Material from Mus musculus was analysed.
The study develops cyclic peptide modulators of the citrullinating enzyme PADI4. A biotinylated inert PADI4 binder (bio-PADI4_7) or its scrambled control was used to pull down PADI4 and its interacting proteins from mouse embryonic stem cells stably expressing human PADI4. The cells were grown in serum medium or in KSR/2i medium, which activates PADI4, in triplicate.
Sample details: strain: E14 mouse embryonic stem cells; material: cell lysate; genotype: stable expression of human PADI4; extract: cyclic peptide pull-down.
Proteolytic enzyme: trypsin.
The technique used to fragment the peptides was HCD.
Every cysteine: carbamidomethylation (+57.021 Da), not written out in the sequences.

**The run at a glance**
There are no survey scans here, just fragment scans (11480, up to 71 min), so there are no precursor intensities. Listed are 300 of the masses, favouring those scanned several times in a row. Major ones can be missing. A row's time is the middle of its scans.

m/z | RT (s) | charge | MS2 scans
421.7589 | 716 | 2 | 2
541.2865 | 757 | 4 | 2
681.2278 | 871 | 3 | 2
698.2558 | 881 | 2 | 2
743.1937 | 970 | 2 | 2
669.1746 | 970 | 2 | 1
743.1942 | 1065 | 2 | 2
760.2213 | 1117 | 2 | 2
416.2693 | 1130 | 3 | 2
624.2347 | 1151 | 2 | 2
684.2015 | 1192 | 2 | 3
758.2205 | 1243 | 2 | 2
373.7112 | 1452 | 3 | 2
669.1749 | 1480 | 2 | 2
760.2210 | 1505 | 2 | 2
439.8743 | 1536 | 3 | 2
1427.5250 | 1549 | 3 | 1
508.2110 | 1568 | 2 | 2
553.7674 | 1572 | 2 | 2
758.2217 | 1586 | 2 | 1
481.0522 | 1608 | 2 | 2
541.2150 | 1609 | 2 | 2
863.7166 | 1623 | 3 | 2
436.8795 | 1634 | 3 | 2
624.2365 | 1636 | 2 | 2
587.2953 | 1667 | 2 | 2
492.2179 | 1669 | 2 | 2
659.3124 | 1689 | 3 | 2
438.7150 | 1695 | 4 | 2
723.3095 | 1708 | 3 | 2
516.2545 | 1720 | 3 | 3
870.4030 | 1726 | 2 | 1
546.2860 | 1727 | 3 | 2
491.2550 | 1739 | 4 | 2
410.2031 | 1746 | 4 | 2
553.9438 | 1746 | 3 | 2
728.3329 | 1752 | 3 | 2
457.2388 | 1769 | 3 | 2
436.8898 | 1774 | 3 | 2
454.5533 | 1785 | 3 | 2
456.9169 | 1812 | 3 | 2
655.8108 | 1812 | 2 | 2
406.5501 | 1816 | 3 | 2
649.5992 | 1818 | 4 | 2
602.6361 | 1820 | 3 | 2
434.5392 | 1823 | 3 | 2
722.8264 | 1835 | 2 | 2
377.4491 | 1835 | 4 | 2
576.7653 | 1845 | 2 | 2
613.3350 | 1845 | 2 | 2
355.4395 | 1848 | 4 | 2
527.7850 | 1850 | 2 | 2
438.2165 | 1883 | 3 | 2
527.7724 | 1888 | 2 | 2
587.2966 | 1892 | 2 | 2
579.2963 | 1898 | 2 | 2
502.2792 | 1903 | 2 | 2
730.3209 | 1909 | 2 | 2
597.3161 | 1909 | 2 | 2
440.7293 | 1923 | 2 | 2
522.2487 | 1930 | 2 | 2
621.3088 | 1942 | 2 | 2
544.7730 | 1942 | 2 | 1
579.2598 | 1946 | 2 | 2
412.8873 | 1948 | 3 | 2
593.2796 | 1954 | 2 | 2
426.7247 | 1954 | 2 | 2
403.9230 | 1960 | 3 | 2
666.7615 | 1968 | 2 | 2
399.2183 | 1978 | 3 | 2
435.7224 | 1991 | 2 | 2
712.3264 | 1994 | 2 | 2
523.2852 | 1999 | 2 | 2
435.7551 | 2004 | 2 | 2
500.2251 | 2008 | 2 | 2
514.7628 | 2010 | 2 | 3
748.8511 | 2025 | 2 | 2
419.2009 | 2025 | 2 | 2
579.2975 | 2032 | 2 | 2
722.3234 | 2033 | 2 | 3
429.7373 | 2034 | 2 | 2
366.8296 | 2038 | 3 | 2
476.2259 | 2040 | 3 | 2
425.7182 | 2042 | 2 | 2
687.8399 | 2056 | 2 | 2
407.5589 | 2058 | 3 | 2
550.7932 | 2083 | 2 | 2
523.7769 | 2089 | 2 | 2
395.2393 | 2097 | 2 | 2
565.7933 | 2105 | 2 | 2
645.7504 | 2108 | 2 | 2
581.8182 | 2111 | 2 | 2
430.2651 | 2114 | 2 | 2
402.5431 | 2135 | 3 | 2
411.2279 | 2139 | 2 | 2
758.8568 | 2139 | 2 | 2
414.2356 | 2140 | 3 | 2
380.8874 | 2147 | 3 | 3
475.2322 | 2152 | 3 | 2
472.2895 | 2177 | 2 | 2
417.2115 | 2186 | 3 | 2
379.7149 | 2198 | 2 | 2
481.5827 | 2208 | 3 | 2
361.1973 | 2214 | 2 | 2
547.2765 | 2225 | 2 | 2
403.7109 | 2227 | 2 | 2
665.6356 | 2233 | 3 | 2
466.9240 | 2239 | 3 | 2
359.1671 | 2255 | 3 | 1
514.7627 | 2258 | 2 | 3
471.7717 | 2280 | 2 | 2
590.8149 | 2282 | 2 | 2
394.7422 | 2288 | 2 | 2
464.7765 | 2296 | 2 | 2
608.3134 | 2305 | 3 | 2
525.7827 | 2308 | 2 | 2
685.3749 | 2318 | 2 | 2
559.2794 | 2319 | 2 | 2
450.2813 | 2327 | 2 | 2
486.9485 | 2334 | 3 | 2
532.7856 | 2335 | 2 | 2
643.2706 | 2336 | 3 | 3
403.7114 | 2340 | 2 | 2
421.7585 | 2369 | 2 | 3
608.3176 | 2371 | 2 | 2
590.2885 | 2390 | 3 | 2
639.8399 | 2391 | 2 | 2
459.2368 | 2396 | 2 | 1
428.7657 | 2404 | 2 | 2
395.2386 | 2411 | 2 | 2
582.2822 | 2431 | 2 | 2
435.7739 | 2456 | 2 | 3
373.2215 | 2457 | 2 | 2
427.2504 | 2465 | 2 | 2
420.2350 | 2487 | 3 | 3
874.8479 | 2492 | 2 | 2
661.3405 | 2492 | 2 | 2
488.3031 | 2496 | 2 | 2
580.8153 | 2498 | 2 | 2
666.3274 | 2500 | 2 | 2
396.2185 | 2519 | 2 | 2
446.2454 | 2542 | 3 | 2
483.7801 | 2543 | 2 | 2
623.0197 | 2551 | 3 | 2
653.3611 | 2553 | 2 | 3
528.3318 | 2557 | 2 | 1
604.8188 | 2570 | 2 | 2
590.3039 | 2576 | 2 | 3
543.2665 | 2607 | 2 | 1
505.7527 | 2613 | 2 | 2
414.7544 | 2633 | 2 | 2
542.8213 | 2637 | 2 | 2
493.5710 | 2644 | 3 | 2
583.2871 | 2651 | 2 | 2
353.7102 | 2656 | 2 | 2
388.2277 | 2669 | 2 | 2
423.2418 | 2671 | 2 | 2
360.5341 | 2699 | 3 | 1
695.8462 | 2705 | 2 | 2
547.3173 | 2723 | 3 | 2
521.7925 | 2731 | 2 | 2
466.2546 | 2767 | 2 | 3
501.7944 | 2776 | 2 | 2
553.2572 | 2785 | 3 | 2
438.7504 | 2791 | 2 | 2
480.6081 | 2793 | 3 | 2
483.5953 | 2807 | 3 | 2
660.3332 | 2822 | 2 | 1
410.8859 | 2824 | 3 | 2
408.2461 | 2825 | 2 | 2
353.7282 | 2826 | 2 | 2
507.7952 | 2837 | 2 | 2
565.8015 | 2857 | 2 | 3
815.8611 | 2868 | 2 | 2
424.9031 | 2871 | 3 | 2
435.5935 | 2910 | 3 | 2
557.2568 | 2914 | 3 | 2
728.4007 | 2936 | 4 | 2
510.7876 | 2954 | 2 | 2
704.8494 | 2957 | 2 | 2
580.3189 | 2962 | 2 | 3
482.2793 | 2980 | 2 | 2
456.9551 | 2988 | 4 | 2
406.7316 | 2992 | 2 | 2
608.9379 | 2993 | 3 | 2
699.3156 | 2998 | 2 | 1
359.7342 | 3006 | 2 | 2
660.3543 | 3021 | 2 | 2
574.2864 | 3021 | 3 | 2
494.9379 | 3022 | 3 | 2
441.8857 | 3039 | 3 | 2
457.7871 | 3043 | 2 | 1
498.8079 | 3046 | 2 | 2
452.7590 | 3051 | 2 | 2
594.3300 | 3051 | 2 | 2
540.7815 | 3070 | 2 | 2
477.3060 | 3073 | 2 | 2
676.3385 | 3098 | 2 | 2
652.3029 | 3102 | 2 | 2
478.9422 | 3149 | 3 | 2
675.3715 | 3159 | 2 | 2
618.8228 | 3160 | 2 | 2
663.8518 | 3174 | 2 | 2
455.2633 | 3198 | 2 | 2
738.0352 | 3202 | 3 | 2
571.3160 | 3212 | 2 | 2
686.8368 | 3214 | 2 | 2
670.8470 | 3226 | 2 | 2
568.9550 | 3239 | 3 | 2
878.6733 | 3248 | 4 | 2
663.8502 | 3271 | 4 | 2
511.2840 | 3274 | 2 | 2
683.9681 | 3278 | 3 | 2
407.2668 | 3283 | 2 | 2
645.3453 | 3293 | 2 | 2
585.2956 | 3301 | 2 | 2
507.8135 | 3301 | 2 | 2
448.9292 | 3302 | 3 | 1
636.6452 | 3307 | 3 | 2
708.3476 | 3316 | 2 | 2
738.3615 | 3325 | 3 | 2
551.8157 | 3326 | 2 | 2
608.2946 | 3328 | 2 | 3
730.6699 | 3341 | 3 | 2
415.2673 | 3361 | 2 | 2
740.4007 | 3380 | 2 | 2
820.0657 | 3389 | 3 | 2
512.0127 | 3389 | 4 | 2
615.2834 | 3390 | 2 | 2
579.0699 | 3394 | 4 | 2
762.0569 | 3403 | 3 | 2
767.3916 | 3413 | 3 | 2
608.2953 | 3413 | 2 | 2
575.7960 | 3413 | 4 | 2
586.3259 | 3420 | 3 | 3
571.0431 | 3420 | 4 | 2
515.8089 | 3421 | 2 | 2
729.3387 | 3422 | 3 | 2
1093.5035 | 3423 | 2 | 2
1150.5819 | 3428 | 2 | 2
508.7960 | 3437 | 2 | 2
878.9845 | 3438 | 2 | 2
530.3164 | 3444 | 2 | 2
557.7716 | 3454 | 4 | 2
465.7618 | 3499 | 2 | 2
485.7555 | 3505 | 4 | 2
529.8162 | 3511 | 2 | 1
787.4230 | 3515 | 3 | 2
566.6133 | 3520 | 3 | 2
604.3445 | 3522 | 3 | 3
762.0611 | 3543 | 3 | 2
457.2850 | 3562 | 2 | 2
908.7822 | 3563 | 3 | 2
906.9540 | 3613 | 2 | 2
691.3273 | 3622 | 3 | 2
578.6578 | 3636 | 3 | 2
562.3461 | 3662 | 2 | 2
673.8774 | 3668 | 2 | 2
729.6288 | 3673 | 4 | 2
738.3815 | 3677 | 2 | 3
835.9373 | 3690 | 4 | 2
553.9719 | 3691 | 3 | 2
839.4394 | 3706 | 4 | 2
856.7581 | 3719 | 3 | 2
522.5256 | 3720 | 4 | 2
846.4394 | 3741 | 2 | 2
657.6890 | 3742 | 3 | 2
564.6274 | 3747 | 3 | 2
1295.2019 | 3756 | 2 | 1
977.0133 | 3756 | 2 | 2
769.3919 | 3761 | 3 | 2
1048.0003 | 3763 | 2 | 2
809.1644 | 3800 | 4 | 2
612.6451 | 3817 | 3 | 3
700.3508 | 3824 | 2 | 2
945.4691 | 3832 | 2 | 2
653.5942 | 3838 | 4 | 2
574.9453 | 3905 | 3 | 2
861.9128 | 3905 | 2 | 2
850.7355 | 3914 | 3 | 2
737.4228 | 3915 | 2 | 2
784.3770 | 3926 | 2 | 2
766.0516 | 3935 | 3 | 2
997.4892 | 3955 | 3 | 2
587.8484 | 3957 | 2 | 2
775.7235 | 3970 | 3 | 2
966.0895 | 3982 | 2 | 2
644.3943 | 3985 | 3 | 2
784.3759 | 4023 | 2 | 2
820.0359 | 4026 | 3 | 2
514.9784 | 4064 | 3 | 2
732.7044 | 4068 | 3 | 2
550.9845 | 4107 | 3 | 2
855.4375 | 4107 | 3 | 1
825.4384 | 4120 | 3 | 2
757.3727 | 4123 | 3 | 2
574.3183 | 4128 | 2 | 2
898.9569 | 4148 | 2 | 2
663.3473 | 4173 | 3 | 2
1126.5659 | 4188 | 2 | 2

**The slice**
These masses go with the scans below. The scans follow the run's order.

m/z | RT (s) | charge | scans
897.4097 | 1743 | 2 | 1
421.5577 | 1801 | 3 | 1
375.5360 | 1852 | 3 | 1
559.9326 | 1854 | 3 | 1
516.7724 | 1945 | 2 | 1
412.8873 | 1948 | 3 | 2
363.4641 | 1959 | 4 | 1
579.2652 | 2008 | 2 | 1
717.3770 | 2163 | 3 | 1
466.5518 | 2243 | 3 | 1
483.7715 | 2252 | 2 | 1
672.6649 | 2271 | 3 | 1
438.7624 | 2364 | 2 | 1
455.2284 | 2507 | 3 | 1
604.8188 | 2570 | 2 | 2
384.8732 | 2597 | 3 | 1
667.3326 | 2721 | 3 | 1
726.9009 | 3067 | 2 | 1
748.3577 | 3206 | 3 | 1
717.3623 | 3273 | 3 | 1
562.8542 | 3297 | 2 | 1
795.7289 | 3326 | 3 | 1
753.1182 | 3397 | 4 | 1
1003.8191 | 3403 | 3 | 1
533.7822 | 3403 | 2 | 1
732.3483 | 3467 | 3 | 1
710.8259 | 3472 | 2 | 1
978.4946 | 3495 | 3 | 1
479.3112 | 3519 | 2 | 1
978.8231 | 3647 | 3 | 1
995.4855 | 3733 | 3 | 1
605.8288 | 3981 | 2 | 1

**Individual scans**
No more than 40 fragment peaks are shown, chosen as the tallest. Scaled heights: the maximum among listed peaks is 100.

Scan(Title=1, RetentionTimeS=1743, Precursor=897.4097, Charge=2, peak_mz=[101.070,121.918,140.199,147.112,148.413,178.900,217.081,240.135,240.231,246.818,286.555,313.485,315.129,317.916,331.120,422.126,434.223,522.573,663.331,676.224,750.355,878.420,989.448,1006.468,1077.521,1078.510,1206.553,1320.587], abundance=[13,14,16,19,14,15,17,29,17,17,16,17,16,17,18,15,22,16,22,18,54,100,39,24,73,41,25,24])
Fragment matches:
  878.420 y9
  1077.521 y11
  750.355 y7
  989.448 y10-NH3
  240.135 b3-H2O
  1206.553 y12
  1320.587 y13
  1006.468 y10
  663.331 y6
  434.223 y4
  147.112 y1
  217.081 SE internal
  315.129 NEA internal
  101.070 immonium Q
Sequence: GSISENEAQGASTQDTAK
Conf.: secure

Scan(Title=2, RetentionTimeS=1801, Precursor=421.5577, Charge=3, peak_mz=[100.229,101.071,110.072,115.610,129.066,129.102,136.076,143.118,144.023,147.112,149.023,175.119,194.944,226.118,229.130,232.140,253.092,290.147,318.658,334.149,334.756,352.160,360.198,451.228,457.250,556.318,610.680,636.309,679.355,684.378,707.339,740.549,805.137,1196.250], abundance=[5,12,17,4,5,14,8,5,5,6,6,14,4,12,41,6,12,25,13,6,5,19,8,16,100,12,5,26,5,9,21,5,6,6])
Fragment matches:
  457.250 y4
  229.130 y4 2+
  636.309 b6
  290.147 b5 2+
  707.339 b7
  352.160 b3
  110.072 immonium H
  451.228 b4
  175.119 y1
  318.658 b6 2+
  253.092 b2
  101.071 immonium Q
  556.318 y5
  226.118 b4 2+
  684.378 y7
  360.198 y3
  232.140 y2
  334.149 b3-H2O
  129.066 GA internal
Sequence: HDVVQGAVPQGR
Conf.: secure

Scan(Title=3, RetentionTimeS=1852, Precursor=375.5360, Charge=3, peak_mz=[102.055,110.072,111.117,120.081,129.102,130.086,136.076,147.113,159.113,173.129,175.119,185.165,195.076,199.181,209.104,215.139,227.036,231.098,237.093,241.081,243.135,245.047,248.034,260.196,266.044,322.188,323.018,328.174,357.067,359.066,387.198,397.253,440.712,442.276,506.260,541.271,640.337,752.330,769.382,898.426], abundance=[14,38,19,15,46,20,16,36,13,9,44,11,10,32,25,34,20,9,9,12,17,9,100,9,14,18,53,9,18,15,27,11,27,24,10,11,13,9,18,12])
Fragment matches:
  129.102 y1-H2O
  110.072 immonium H
  147.113 y1
  199.181 a2
  440.712 y7-H2O 2+
  130.086 y1-NH3
  769.382 y6
  102.055 immonium E
  640.337 y5
  898.426 y7
  397.253 y3
  506.260 y8 2+
  260.196 y2
Sequence: ILEEENHIK
Conf.: secure

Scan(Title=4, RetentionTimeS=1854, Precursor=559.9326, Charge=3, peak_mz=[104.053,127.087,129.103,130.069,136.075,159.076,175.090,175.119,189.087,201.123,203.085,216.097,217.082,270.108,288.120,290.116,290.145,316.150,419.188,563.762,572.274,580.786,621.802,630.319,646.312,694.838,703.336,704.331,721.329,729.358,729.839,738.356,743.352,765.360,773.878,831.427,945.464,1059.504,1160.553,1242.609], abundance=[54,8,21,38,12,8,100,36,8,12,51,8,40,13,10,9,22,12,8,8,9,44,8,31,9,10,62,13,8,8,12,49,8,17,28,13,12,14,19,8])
Fragment matches:
  175.090 a2
  703.336 y6
  104.053 immonium M
  203.085 b2
  738.356 y13 2+
  580.786 y10 2+
  217.082 SE internal
  175.119 y1
  630.319 y11 2+
  773.878 y14 2+
  290.145 y2
  765.360 y14-NH3 2+
  831.427 y7
  270.108 ASE-H2O internal
  316.150 SEV internal
  201.123 VT internal
  729.839 y13-NH3 2+
  288.120 ASE internal
  572.274 y10-NH3 2+
  290.116 b3
  646.312 y5
  189.087 SE-CO internal
  1242.609 y11-NH3
  216.097 TN internal
  159.076 AS internal
  419.188 y3
  729.358 y13-H2O 2+
Sequence: MASEVTNNKGNLEDR
Conf.: secure

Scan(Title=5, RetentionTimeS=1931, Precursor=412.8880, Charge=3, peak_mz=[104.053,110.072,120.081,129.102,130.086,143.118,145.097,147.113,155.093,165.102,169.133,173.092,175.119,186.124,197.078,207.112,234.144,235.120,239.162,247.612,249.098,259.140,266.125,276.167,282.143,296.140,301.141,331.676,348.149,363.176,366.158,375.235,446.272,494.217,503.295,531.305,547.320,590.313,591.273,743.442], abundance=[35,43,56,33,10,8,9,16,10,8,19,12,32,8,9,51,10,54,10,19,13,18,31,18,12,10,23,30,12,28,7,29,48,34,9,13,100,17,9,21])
Fragment matches:
  547.320 y5
  235.120 PH internal
  446.272 y4
  110.072 immonium H
  104.053 immonium M
  494.217 b4
  175.119 y1
  266.125 HQ internal
  375.235 y3
  363.176 PHQ internal
  743.442 y7
  247.612 b4 2+
  259.140 y2-NH3
  276.167 y2
  348.149 b3-H2O
  173.092 TA internal
  296.140 b5 2+
  145.097 TA-CO internal
  591.273 b5
  366.158 b3
Sequence: MPHQPVTAVTR
Conf.: secure

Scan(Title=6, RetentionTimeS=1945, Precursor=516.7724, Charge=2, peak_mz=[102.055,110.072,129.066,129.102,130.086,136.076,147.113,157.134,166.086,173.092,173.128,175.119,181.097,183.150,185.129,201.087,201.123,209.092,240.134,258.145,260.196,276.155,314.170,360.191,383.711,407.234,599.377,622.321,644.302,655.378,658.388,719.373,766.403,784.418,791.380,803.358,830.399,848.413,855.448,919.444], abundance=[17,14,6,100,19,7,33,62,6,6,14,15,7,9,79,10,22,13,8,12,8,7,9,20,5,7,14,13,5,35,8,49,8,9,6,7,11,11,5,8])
Fragment matches:
  129.102 y1-H2O
  185.129 b2
  157.134 a2
  719.373 y6
  655.378 y6-CH4SO
  147.113 y1
  360.191 y6 2+
  130.086 y1-NH3
  102.055 immonium E
  622.321 y5
  830.399 y7-H2O
  848.413 y7
  201.087 AE internal
  314.170 b3
  784.418 y7-CH4SO
  919.444 y8
  260.196 y2
  407.234 y3
  173.092 AE-CO internal
  855.448 y8-CH4SO
Sequence: LAEPSQM[+15.9949]LK
Conf.: secure

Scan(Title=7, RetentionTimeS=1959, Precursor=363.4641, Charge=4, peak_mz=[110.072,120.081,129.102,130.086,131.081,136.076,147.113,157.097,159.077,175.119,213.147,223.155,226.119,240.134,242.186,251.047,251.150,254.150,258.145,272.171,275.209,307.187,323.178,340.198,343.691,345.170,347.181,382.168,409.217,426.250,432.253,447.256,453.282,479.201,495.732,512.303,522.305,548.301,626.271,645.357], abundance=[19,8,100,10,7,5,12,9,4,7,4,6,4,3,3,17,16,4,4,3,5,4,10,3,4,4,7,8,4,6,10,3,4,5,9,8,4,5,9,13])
Fragment matches:
  129.102 a2
  110.072 immonium H
  251.150 LH internal
  645.357 y6
  147.113 y1
  432.253 y12 3+
  130.086 y1-NH3
  323.178 y6 2+
  157.097 b2
  512.303 y9 2+
  131.081 GT-CO internal
  223.155 LH-CO internal
  548.301 y5
  159.077 GT internal
  409.217 GTLH internal
  258.145 y2-NH3
  447.256 y4
  242.186 LK internal
Sequence: GVGTLHLKPTATQK
Conf.: probable

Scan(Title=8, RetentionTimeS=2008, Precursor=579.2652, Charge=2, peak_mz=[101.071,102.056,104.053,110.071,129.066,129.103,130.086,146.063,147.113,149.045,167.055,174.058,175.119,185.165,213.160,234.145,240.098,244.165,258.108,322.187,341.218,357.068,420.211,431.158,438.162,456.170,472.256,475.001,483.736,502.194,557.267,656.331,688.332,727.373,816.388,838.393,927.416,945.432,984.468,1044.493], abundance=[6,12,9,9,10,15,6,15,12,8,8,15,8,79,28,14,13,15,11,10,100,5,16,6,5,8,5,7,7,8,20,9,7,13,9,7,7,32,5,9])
Fragment matches:
  557.267 y5
  420.211 y4
  146.063 a1
  129.103 y1-H2O
  174.058 b1
  234.145 y2
  727.373 y7
  147.113 y1
  102.056 immonium E
  110.071 immonium H
  656.331 y6
  104.053 immonium M
  502.194 b4
  483.736 y9-H2O 2+
  838.393 y8-NH3
  431.158 b3
  101.071 immonium Q
  130.086 y1-NH3
  984.468 y9
Sequence: [+42.0106]-MEQAVHGESK
Conf.: secure
Looks chimeric with: IVEQDTMPPK, 2+, precursor 579.30. Ions: b2 213.160, y2 244.165, y3 341.218, y4 472.256, y6 688.332, y7 816.388, y8 945.432

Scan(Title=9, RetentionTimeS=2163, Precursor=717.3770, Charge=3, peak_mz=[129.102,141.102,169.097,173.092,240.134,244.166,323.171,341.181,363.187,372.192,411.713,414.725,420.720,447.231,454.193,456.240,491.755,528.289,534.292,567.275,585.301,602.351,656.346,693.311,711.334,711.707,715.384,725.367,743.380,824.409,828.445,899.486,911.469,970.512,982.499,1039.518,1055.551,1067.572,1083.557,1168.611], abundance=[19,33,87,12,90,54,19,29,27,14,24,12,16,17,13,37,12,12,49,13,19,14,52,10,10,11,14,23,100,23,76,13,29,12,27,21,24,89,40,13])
Fragment matches:
  743.380 b9
  240.134 PAA internal
  1067.572 y11
  169.097 PA internal
  828.445 y8
  244.166 y2
  656.346 b8
  534.292 y11 2+
  1083.557 b13
  456.240 b11 2+
  141.102 PA-CO internal
  911.469 b11
  341.181 PAAT internal
  363.187 b9-H2O 2+
  982.499 b12
  411.713 b10-H2O 2+
  725.367 b9-H2O
  585.301 b7
  129.102 y1-H2O
  447.231 b11-H2O 2+
  420.720 b10 2+
  372.192 b9 2+
  715.384 a9
  602.351 y6
  899.486 y9
  1168.611 y12
  173.092 AT internal
  970.512 y10
  491.755 b12 2+
  528.289 b6
  414.725 y8 2+
  711.707 p-NH3 3+
Sequence: RAASAAGASPAATPAAPESGTIPK
Conf.: secure

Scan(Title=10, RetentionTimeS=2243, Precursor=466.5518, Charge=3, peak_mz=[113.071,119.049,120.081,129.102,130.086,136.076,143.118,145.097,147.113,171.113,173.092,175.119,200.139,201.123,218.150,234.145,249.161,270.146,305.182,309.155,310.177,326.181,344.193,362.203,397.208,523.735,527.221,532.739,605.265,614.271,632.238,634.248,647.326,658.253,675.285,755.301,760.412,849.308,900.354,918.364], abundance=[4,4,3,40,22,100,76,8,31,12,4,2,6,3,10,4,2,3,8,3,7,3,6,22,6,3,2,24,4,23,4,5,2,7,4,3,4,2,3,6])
Fragment matches: -
Sequence: none found

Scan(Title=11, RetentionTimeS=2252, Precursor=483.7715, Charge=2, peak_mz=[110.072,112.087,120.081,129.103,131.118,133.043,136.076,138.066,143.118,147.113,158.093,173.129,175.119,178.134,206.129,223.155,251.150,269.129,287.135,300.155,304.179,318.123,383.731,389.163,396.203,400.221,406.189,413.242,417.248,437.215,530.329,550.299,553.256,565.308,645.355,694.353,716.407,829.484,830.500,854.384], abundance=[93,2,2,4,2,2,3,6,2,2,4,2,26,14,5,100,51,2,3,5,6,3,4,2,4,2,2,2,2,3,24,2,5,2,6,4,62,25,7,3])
Fragment matches:
  223.155 a2
  110.072 immonium H
  251.150 b2
  175.119 y1
  829.484 y7
  530.329 y4
  645.355 y5
  304.179 b3-H2O
  300.155 IAD internal
  158.093 y1-NH3
  437.215 b4
  287.135 y2-NH3
  550.299 b5
  400.221 y3-NH3
  417.248 y3
  112.087 immonium R-NH3
  413.242 IADI internal
Sequence: HIADIIER
Conf.: secure

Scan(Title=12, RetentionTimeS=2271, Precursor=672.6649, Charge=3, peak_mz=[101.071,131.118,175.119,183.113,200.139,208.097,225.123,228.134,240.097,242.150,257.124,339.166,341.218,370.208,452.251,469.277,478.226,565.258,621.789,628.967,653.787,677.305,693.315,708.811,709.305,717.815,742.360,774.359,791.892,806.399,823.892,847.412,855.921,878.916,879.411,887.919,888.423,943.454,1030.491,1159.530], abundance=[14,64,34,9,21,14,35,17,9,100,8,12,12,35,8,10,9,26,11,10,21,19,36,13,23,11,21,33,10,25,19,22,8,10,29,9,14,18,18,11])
Fragment matches:
  242.150 b2
  693.315 y6
  225.123 b2-NH3
  370.208 b3
  175.119 y1
  774.359 y13 2+
  879.411 y15-NH3 2+
  565.258 y5
  806.399 y7
  709.305 y12-NH3 2+
  653.787 y11 2+
  200.139 QV-CO internal
  742.360 y13-CH4SO 2+
  823.892 y14 2+
  1030.491 y9
  943.454 y8
  228.134 QV internal
  888.423 y15 2+ M+1
  101.071 immonium Q
  708.811 y12-H2O 2+
  341.218 QVL internal
  717.815 y12 2+
  1159.530 y10
  621.789 y11-CH4SO 2+
  791.892 y14-CH4SO 2+
  878.916 y15-H2O 2+
  469.277 b4
  478.226 y4
  887.919 y15 2+
  855.921 y15-CH4SO 2+
  257.124 QQ internal
  452.251 b4-NH3
Sequence: LQQVLQM[+15.9949]ESHIQSTSDR
Conf.: secure

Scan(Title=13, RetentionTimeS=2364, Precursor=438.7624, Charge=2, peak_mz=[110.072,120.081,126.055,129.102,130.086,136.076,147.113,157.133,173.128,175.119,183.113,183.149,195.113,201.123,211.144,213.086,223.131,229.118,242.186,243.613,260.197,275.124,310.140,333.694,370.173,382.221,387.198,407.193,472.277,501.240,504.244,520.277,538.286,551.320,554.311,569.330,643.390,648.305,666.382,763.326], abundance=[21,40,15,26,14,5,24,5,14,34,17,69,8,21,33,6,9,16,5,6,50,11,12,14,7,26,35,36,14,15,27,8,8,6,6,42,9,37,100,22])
Fragment matches:
  666.382 y6
  183.149 a2
  260.197 y2
  569.330 y5
  407.193 PPPD internal
  211.144 b2
  504.244 PPPPD internal
  382.221 y7 2+
  129.102 y1-H2O
  147.113 y1
  201.123 DI-CO internal
  229.118 DI internal
  130.086 y1-NH3
  472.277 y4
  333.694 y6 2+
  310.140 PPD internal
  195.113 PP internal
  520.277 PPPDI internal
  213.086 PD internal
  551.320 y5-H2O
  242.186 y2-H2O
Sequence: LPPPPDIK
Conf.: secure

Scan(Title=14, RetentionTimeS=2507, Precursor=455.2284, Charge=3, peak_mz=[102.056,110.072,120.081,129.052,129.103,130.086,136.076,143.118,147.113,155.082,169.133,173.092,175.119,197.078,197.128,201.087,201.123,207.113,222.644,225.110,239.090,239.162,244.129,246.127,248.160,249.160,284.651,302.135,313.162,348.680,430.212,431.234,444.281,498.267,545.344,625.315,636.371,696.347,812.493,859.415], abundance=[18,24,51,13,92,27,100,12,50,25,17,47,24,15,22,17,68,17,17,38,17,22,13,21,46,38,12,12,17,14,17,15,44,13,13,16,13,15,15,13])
Fragment matches:
  136.076 immonium Y
  201.123 a2
  110.072 immonium H
  175.119 y1
  313.162 y7 2+
  430.212 y9 2+
  625.315 y7
  696.347 y8
  431.234 y5
  348.680 y8 2+
  859.415 y9
  284.651 y6 2+
Sequence: DLYIYAGHGAGAR
Conf.: secure

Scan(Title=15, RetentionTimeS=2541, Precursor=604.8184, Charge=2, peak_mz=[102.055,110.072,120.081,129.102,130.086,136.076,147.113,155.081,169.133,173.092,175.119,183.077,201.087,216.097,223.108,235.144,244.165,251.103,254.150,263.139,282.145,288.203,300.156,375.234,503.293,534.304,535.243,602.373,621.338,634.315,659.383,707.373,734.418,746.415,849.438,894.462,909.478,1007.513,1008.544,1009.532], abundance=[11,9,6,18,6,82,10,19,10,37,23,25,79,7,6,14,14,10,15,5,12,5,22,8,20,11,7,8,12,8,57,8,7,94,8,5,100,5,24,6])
Fragment matches:
  909.478 y8
  746.415 y7
  136.076 immonium Y
  201.087 b2
  659.383 y6
  173.092 a2
  183.077 b2-H2O
  1008.544 y9
  175.119 y1
  300.156 b3
  503.293 y4
  235.144 VY-CO internal
  282.145 b3-H2O
  102.055 a1
  251.103 YS internal
  375.234 y3
  216.097 QS internal
  223.108 YS-CO internal
  263.139 VY internal
  288.203 y2
Sequence: EAVYSGVQSLR
Conf.: secure

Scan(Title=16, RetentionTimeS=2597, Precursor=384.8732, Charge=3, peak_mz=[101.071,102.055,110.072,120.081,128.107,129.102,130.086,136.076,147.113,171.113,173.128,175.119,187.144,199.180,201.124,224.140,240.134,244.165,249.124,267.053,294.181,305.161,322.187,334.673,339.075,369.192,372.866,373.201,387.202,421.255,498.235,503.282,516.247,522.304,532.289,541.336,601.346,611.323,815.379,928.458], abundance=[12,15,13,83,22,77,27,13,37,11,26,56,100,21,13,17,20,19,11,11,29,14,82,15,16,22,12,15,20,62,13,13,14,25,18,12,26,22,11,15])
Fragment matches:
  120.081 immonium F
  322.187 y2
  421.255 y3
  175.119 y1
  601.346 y5-H2O
  173.128 TV-CO internal
  522.304 y4
  387.202 b3-H2O
  240.134 b2-H2O
  102.055 a1
  516.247 b4-H2O
  305.161 y2-NH3
  503.282 y8-H2O 2+
  201.124 TV internal
Sequence: EKFEPTVFR
Conf.: secure

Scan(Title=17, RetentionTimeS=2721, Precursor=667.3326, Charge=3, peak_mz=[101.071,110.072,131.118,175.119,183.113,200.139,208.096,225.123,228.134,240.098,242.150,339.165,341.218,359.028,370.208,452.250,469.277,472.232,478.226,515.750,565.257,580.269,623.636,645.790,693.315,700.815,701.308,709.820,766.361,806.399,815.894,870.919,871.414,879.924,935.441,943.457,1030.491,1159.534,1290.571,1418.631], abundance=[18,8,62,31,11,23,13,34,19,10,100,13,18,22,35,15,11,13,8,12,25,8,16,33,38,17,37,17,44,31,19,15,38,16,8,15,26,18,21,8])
Against scan 12, the neutral mass is about 16.00 Da lighter. Recurring here: scan 12's y1, y4, y5, y6, y7, y8, y9 and y10. Shifted by that mass, divided by the ion's charge: that scan's y11 2+ to 645.790, y12 2+ to 709.820, y13 2+ to 766.361, y14 2+ to 815.894, y15 2+ to 879.924.
Fragment matches:
  242.150 b2
  766.361 y13 2+
  693.315 y6
  871.414 y15-NH3 2+
  701.308 y12-NH3 2+
  370.208 b3
  225.123 b2-NH3
  645.790 y11 2+
  175.119 y1
  806.399 y7
  1030.491 y9
  565.257 y5
  200.139 QV-CO internal
  1290.571 y11
  815.894 y14 2+
  228.134 QV internal
  1159.534 y10
  341.218 QVL internal
  101.071 immonium Q
  700.815 y12-H2O 2+
  709.820 y12 2+
  879.924 y15 2+
  943.457 y8
  870.919 y15-H2O 2+
  452.250 b4-NH3
  472.232 y8 2+
  515.750 y9 2+
  469.277 b4
  1418.631 y12
  580.269 y10 2+
  110.072 immonium H
  935.441 y16-NH3 2+
  478.226 y4
Sequence: LQQVLQMESHIQSTSDR
Conf.: secure

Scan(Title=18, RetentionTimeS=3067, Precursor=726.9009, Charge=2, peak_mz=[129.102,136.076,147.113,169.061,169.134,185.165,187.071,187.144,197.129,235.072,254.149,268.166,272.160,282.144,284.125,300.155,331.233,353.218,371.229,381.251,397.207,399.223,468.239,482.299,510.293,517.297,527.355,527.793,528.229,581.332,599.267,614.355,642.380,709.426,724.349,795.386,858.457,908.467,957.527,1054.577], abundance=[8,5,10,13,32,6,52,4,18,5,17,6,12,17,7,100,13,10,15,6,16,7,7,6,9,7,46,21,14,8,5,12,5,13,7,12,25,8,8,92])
Fragment matches:
  300.155 b3
  1054.577 y10
  187.071 b2
  527.355 y5
  169.134 VP-CO internal
  858.457 y8
  527.793 y10 2+
  197.129 VP internal
  282.144 b3-H2O
  371.229 a4
  528.229 PVSED internal
  169.061 b2-H2O
  331.233 y3
  272.160 a3
  147.113 y1
  129.102 y1-H2O
  957.527 y9
  399.223 b4
  381.251 PVAI internal
  268.166 PVA internal
  642.380 y6
Sequence: EGLVPVSEDPVAIK
Conf.: secure

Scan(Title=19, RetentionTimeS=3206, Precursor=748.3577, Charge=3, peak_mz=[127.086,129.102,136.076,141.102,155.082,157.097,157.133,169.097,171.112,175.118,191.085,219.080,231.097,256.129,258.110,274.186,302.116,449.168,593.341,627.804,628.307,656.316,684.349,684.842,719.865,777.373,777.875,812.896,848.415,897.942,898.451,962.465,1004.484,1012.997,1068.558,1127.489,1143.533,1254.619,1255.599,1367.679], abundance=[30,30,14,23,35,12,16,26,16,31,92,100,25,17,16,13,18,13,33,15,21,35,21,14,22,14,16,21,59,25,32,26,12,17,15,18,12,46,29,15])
Fragment matches:
  219.080 b2
  191.085 a2
  848.415 y15 2+
  1254.619 y10
  155.082 b2-CH4SO
  593.341 y5
  898.451 y16 2+ M+1
  175.118 y1
  962.465 y17 2+
  897.942 y16 2+
  231.097 TE internal
  719.865 y12 2+
  628.307 y10 2+ M+1
  684.349 y11 2+
  812.896 y14 2+
  302.116 b3-H2O
  1012.997 y18 2+
  256.129 b3-CH4SO
  777.875 y13 2+ M+1
  171.112 VA internal
  1367.679 y11
  627.804 y10 2+
  1068.558 y8
  136.076 immonium Y
  777.373 y13 2+
  274.186 y2
  449.168 b4
  1004.484 y18-NH3 2+
Sequence: M[+15.9949]ATEVAADALGEEW[+31.9898]KGYVVR
Conf.: probable

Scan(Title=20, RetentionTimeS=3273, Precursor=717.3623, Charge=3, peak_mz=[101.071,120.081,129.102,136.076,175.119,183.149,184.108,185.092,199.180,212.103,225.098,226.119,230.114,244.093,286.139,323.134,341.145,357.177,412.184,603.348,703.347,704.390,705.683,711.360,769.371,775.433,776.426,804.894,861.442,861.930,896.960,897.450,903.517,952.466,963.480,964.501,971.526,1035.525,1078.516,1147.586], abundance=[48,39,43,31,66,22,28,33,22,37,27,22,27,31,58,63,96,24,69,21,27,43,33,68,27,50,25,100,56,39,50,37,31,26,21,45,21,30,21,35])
Fragment matches:
  804.894 y14 2+
  341.145 b3-NH3
  412.184 b4-NH3
  711.360 p-H2O 3+
  175.119 y1
  861.442 y15 2+
  775.433 y7
  896.960 y16 2+
  101.071 a1
  704.390 y6
  120.081 immonium F
  212.103 b2-H2O
  1147.586 y10
  244.093 DQ internal
  903.517 y8
  703.347 y12-NH3 2+
  230.114 b2
  769.371 y13 2+
  952.466 y17-NH3 2+
  603.348 y5
Sequence: QTQALADQFEDKATSVLER
Conf.: secure

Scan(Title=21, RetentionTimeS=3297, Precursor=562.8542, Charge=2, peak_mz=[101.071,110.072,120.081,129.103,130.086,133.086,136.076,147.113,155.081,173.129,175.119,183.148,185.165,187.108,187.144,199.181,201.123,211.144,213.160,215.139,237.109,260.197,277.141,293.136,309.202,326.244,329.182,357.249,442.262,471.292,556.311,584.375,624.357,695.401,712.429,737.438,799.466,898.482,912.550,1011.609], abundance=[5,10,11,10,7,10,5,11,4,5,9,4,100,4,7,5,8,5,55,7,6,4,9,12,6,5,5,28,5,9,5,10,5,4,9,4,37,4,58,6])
Fragment matches:
  185.165 a2
  912.550 y8
  213.160 b2
  799.466 y7
  357.249 y3
  147.113 y1
  584.375 y5
  129.103 y1-H2O
  712.429 y6
  471.292 y4
  201.123 LS internal
  130.086 y1-NH3
  1011.609 y9
  211.144 PL internal
  101.071 immonium Q
  329.182 LSQ internal
  173.129 LS-CO internal
  442.262 LSQL internal
  326.244 b3
  183.148 PL-CO internal
  260.197 y2
Sequence: IVLSQLNPLK
Conf.: secure

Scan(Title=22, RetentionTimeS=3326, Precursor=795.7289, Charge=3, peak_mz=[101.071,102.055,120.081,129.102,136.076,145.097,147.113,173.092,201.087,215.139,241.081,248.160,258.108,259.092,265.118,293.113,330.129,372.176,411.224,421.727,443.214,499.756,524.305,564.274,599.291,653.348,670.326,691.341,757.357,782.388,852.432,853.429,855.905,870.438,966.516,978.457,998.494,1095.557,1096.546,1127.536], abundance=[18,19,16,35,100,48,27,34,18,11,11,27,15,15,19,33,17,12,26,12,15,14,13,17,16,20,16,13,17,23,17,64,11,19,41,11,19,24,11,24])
Fragment matches:
  136.076 immonium Y
  853.429 y7
  966.516 y8
  129.102 y1-H2O
  173.092 AE-CO internal
  293.113 EY internal
  248.160 y2
  147.113 y1
  411.224 y3
  1095.557 y9
  1127.536 b10
  782.388 y6
  653.348 y5
  102.055 immonium E
  265.118 YT internal
  998.494 b9
  870.438 b8
  201.087 AE internal
  101.071 immonium Q
  564.274 b10 2+
  852.432 b8-H2O
  757.357 b7
  330.129 AEE internal
  670.326 b6
  599.291 b5
  258.108 QE internal
  259.092 EE internal
  443.214 EIAE internal
  499.756 b9 2+
  524.305 y4
  372.176 EEL internal
  241.081 EE-H2O internal
Sequence: VAQHYASLQEYEIAEELYTK
Conf.: secure

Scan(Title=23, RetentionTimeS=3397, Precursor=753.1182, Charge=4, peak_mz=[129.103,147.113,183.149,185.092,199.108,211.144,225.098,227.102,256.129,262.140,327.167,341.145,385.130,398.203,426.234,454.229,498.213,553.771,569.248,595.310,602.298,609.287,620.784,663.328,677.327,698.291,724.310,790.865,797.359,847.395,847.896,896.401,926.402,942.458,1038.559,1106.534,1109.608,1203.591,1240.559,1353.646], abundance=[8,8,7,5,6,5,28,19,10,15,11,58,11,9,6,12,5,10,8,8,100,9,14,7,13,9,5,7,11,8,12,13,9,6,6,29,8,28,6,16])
Fragment matches:
  602.298 y11 2+
  341.145 PEN internal
  1106.534 y10
  225.098 b2
  1203.591 y11
  227.102 PE internal
  1353.646 b12
  262.140 y2
  620.784 b11 2+
  677.327 b12 2+
  896.401 y8
  454.229 IPEN internal
  847.896 b15 2+ M+1
  797.359 b7
  385.130 b3
  553.771 y10 2+
  698.291 b6
  926.402 b8
  609.287 y5
  847.395 b15 2+
  147.113 y1
  569.248 b5
  129.103 y1-H2O
  595.310 PPLTAD internal
  183.149 IP-CO internal
  199.108 PE-CO internal
  1240.559 b11
  724.310 y6
  498.213 b4
  211.144 IP internal
Sequence: SHCIAEVEKDAIPENLPPLTADFAEDK
Conf.: secure

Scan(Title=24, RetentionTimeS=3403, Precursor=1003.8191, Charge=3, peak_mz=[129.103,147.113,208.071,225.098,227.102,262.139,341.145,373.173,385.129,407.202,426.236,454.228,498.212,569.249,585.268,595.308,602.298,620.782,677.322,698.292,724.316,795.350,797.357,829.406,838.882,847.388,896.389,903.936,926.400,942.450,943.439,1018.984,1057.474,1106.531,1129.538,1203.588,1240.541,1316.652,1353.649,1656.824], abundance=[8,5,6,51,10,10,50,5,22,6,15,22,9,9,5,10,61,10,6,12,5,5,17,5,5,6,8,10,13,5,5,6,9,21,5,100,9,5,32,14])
The same neutral mass as scan 23, in a different charge state and at about the same time. Recurring here: that scan's b15 2+, y1, y2, y6, y8, y10, y11 and y11 2+.
Fragment matches:
  1203.588 y11
  602.298 y11 2+
  225.098 b2
  341.145 PEN internal
  1353.649 b12
  385.129 b3
  454.228 IPEN internal
  1106.531 y10
  797.357 b7
  1656.824 y15
  926.400 b8
  698.292 b6
  620.782 b11 2+
  903.936 b16 2+
  262.139 y2
  227.102 PE internal
  595.308 PPLTAD internal
  1240.541 b11
  498.212 b4
  569.249 b5
  129.103 y1-H2O
  896.389 y8
  847.388 b15 2+
  677.322 b12 2+
  795.350 y7
  585.268 b10 2+
  147.113 y1
  838.882 b15-NH3 2+
  1316.652 y12
  724.316 y6
  373.173 y3-H2O
Sequence: SHCIAEVEKDAIPENLPPLTADFAEDK
Conf.: secure

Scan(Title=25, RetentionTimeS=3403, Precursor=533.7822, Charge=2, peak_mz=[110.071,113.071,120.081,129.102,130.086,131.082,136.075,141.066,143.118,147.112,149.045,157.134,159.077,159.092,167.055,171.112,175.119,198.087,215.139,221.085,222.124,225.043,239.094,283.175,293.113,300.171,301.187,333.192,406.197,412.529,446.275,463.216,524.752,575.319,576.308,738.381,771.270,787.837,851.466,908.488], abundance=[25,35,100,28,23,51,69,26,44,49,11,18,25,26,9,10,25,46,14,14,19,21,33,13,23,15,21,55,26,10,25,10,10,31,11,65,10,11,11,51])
Fragment matches:
  136.075 immonium Y
  738.381 y5
  333.192 y2
  908.488 y7
  131.082 a2
  147.112 y1
  198.087 b3-H2O
  143.118 GL-CO internal
  575.319 y4
  129.102 y1-H2O
  406.197 LYE internal
  141.066 b2-H2O
  159.092 immonium W
  159.077 b2
  446.275 y3
  130.086 y1-NH3
  293.113 YE internal
  300.171 LW internal
  851.466 y6
  171.112 GL internal
  463.216 GLYE internal
Sequence: GTGLYELWK
Conf.: secure

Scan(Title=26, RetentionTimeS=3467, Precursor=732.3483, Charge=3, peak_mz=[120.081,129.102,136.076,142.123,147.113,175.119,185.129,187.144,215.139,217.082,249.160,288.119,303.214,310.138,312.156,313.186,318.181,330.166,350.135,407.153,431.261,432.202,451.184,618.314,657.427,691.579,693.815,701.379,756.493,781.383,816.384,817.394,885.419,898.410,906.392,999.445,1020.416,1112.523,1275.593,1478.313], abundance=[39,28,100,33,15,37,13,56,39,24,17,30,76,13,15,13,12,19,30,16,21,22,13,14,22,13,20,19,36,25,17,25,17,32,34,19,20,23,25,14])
Fragment matches:
  136.076 immonium Y
  303.214 y2
  187.144 a2
  215.139 b2
  175.119 y1
  350.135 DAY internal
  288.119 TDA internal
  781.383 y6
  1275.593 y9
  217.082 TD internal
  1112.523 y8
  693.815 y10-NH3 2+
  999.445 y7
  330.166 b3
  816.384 y12 2+
  407.153 DQY internal
  312.156 b3-H2O
  618.314 y5
  451.184 TDAY internal
Sequence: ITDAYLDQYLW[+31.9898]YEADKR
Conf.: probable

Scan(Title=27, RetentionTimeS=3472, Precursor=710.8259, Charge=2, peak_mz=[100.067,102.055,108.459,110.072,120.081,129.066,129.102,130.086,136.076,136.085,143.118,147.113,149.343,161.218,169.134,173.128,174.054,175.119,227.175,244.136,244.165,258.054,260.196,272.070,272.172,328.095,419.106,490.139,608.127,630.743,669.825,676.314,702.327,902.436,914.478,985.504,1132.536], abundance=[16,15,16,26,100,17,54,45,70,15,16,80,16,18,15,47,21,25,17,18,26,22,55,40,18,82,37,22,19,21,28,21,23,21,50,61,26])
Fragment matches:
  120.081 immonium F
  147.113 y1
  985.504 y8
  260.196 y2
  129.102 y1-H2O
  914.478 y7
  130.086 y1-NH3
  272.070 b2-NH3
  419.106 b3-NH3
  1132.536 y9
  490.139 b4-NH3
  227.175 LL internal
Sequence: QCM[+15.9949]ASCFFLLK
Conf.: secure

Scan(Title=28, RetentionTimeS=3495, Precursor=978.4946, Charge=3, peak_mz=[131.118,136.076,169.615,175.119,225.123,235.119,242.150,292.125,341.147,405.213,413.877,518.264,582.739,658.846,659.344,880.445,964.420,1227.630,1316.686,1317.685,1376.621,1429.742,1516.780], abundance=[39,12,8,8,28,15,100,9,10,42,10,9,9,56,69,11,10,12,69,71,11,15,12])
Fragment matches:
  242.150 b2
  1317.685 y11 M+1
  659.344 y11 2+ M+1
  1316.686 y11
  658.846 y11 2+
  405.213 b3
  225.123 b2-NH3
  235.119 PH internal
  1516.780 y13
  136.076 immonium Y
  880.445 y7
  175.119 y1
Sequence: LQYLQGDYTPHTSIPPLEEVYSVQR
Conf.: probable

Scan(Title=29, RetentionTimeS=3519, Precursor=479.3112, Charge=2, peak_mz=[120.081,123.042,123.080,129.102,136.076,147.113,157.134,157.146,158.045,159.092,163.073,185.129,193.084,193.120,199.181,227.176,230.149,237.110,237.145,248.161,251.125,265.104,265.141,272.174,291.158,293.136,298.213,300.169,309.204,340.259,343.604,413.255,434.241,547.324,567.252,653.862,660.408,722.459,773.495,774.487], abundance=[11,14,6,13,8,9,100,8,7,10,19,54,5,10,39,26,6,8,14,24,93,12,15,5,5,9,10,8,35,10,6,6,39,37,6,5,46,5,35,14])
Fragment matches:
  157.134 a2
  185.129 b2
  660.408 y5
  434.241 y3
  199.181 LI-CO internal
  547.324 y4
  773.495 y6
  227.176 LI internal
  248.161 y2
  129.102 y1-H2O
  159.092 immonium W
  340.259 LII internal
  298.213 b3
  147.113 y1
  300.169 IW internal
  413.255 IIW internal
  230.149 y2-H2O
  272.174 IW-CO internal
Sequence: ALIIIWTK
Conf.: secure

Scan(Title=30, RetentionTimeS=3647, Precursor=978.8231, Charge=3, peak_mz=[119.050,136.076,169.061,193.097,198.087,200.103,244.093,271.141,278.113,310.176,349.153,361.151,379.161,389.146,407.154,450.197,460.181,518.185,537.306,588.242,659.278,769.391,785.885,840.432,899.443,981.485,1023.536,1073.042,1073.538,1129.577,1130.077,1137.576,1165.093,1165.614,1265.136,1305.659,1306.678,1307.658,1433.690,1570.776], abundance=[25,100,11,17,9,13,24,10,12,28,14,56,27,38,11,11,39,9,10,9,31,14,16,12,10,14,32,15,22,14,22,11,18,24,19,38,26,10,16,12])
Fragment matches:
  136.076 immonium Y
  460.181 b5-H2O
  389.146 b4-H2O
  1305.659 y11
  1023.536 y8
  659.278 b7-H2O
  310.176 y2
  379.161 a4
  244.093 b3
  1073.538 y19 2+ M+1
  1130.077 y20 2+ M+1
  1165.093 y21 2+
  1433.690 y13
  785.885 y14 2+
  1073.042 y19 2+
  1129.577 y20 2+
  349.153 GGYA internal
  200.103 AQ internal
  278.113 GGY internal
  1570.776 y14
  169.061 b2-H2O
  407.154 b4
  1137.576 b11
  271.141 AQA internal
  537.306 y4
  899.443 b18 2+
  588.242 b6-H2O
Sequence: EGGYAQALALYVQHGAPANPQNFNIYK
Conf.: secure

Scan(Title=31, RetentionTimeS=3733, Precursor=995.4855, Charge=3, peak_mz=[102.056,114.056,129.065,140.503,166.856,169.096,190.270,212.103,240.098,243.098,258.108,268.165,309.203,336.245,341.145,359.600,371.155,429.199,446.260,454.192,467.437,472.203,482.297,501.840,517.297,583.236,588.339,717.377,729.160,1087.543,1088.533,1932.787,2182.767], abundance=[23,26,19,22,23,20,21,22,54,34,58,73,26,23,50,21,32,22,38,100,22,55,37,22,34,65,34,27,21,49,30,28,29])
Fragment matches:
  454.192 b4-H2O
  268.165 PAV internal
  583.236 b5-H2O
  258.108 EQ internal
  472.203 b4
  240.098 EQ-H2O internal
  446.260 y4
  482.297 PAVIT internal
  243.098 b2
  517.297 y5
  588.339 y6
  371.155 b3
  717.377 y7
  114.056 b1
  102.056 immonium E
  169.096 PA internal
  129.065 AG internal
Sequence: [+42.0106]-AEQTEPAVITPAM[+15.9949]LEEEEQLEAAGLEK
Conf.: probable

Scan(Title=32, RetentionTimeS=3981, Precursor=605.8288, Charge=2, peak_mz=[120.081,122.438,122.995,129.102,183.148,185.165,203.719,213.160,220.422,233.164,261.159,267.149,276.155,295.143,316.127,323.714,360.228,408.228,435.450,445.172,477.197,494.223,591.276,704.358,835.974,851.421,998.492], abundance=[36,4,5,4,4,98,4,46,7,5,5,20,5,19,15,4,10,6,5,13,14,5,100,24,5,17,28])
Fragment matches:
  591.276 y4
  185.165 a2
  213.160 b2
  120.081 immonium F
  998.492 y7
  704.358 y5
  267.149 FF-CO internal
  295.143 FF internal
  851.421 y6
  316.127 PW[+31.9898] internal
  477.197 y3-NH3
  445.172 PW[+31.9898]E internal
  360.228 b3
  408.228 IFF internal
  261.159 IF internal
  494.223 y3
  233.164 IF-CO internal
  276.155 y2
  129.102 y1-H2O
Sequence: VIFFLPW[+31.9898]EK
Conf.: probable

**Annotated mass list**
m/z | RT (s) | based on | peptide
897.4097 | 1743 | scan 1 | GSISENEAQGASTQDTAK
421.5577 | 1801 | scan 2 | HDVVQGAVPQGR
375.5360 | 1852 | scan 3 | ILEEENHIK
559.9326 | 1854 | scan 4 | MASEVTNNKGNLEDR
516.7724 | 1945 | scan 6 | LAEPSQM[+15.9949]LK
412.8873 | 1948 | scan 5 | MPHQPVTAVTR
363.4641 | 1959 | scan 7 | GVGTLHLKPTATQK
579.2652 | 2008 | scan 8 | [+42.0106]-MEQAVHGESK
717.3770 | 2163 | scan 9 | RAASAAGASPAATPAAPESGTIPK
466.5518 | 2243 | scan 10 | unlabelled
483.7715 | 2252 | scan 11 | HIADIIER
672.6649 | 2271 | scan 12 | LQQVLQM[+15.9949]ESHIQSTSDR
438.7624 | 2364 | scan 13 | LPPPPDIK
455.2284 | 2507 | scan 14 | DLYIYAGHGAGAR
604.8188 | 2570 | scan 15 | EAVYSGVQSLR
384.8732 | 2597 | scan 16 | EKFEPTVFR
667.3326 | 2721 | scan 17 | LQQVLQMESHIQSTSDR
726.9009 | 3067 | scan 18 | EGLVPVSEDPVAIK
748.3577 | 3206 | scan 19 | M[+15.9949]ATEVAADALGEEW[+31.9898]KGYVVR
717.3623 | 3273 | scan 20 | QTQALADQFEDKATSVLER
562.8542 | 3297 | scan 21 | IVLSQLNPLK
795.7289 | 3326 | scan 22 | VAQHYASLQEYEIAEELYTK
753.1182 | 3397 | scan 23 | SHCIAEVEKDAIPENLPPLTADFAEDK
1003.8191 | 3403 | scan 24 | SHCIAEVEKDAIPENLPPLTADFAEDK
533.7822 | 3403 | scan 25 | GTGLYELWK
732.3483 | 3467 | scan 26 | ITDAYLDQYLW[+31.9898]YEADKR
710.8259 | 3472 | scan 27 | QCM[+15.9949]ASCFFLLK
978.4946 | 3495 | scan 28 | LQYLQGDYTPHTSIPPLEEVYSVQR
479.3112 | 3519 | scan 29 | ALIIIWTK
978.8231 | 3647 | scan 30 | EGGYAQALALYVQHGAPANPQNFNIYK
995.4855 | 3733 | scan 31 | [+42.0106]-AEQTEPAVITPAM[+15.9949]LEEEEQLEAAGLEK
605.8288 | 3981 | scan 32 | VIFFLPW[+31.9898]EK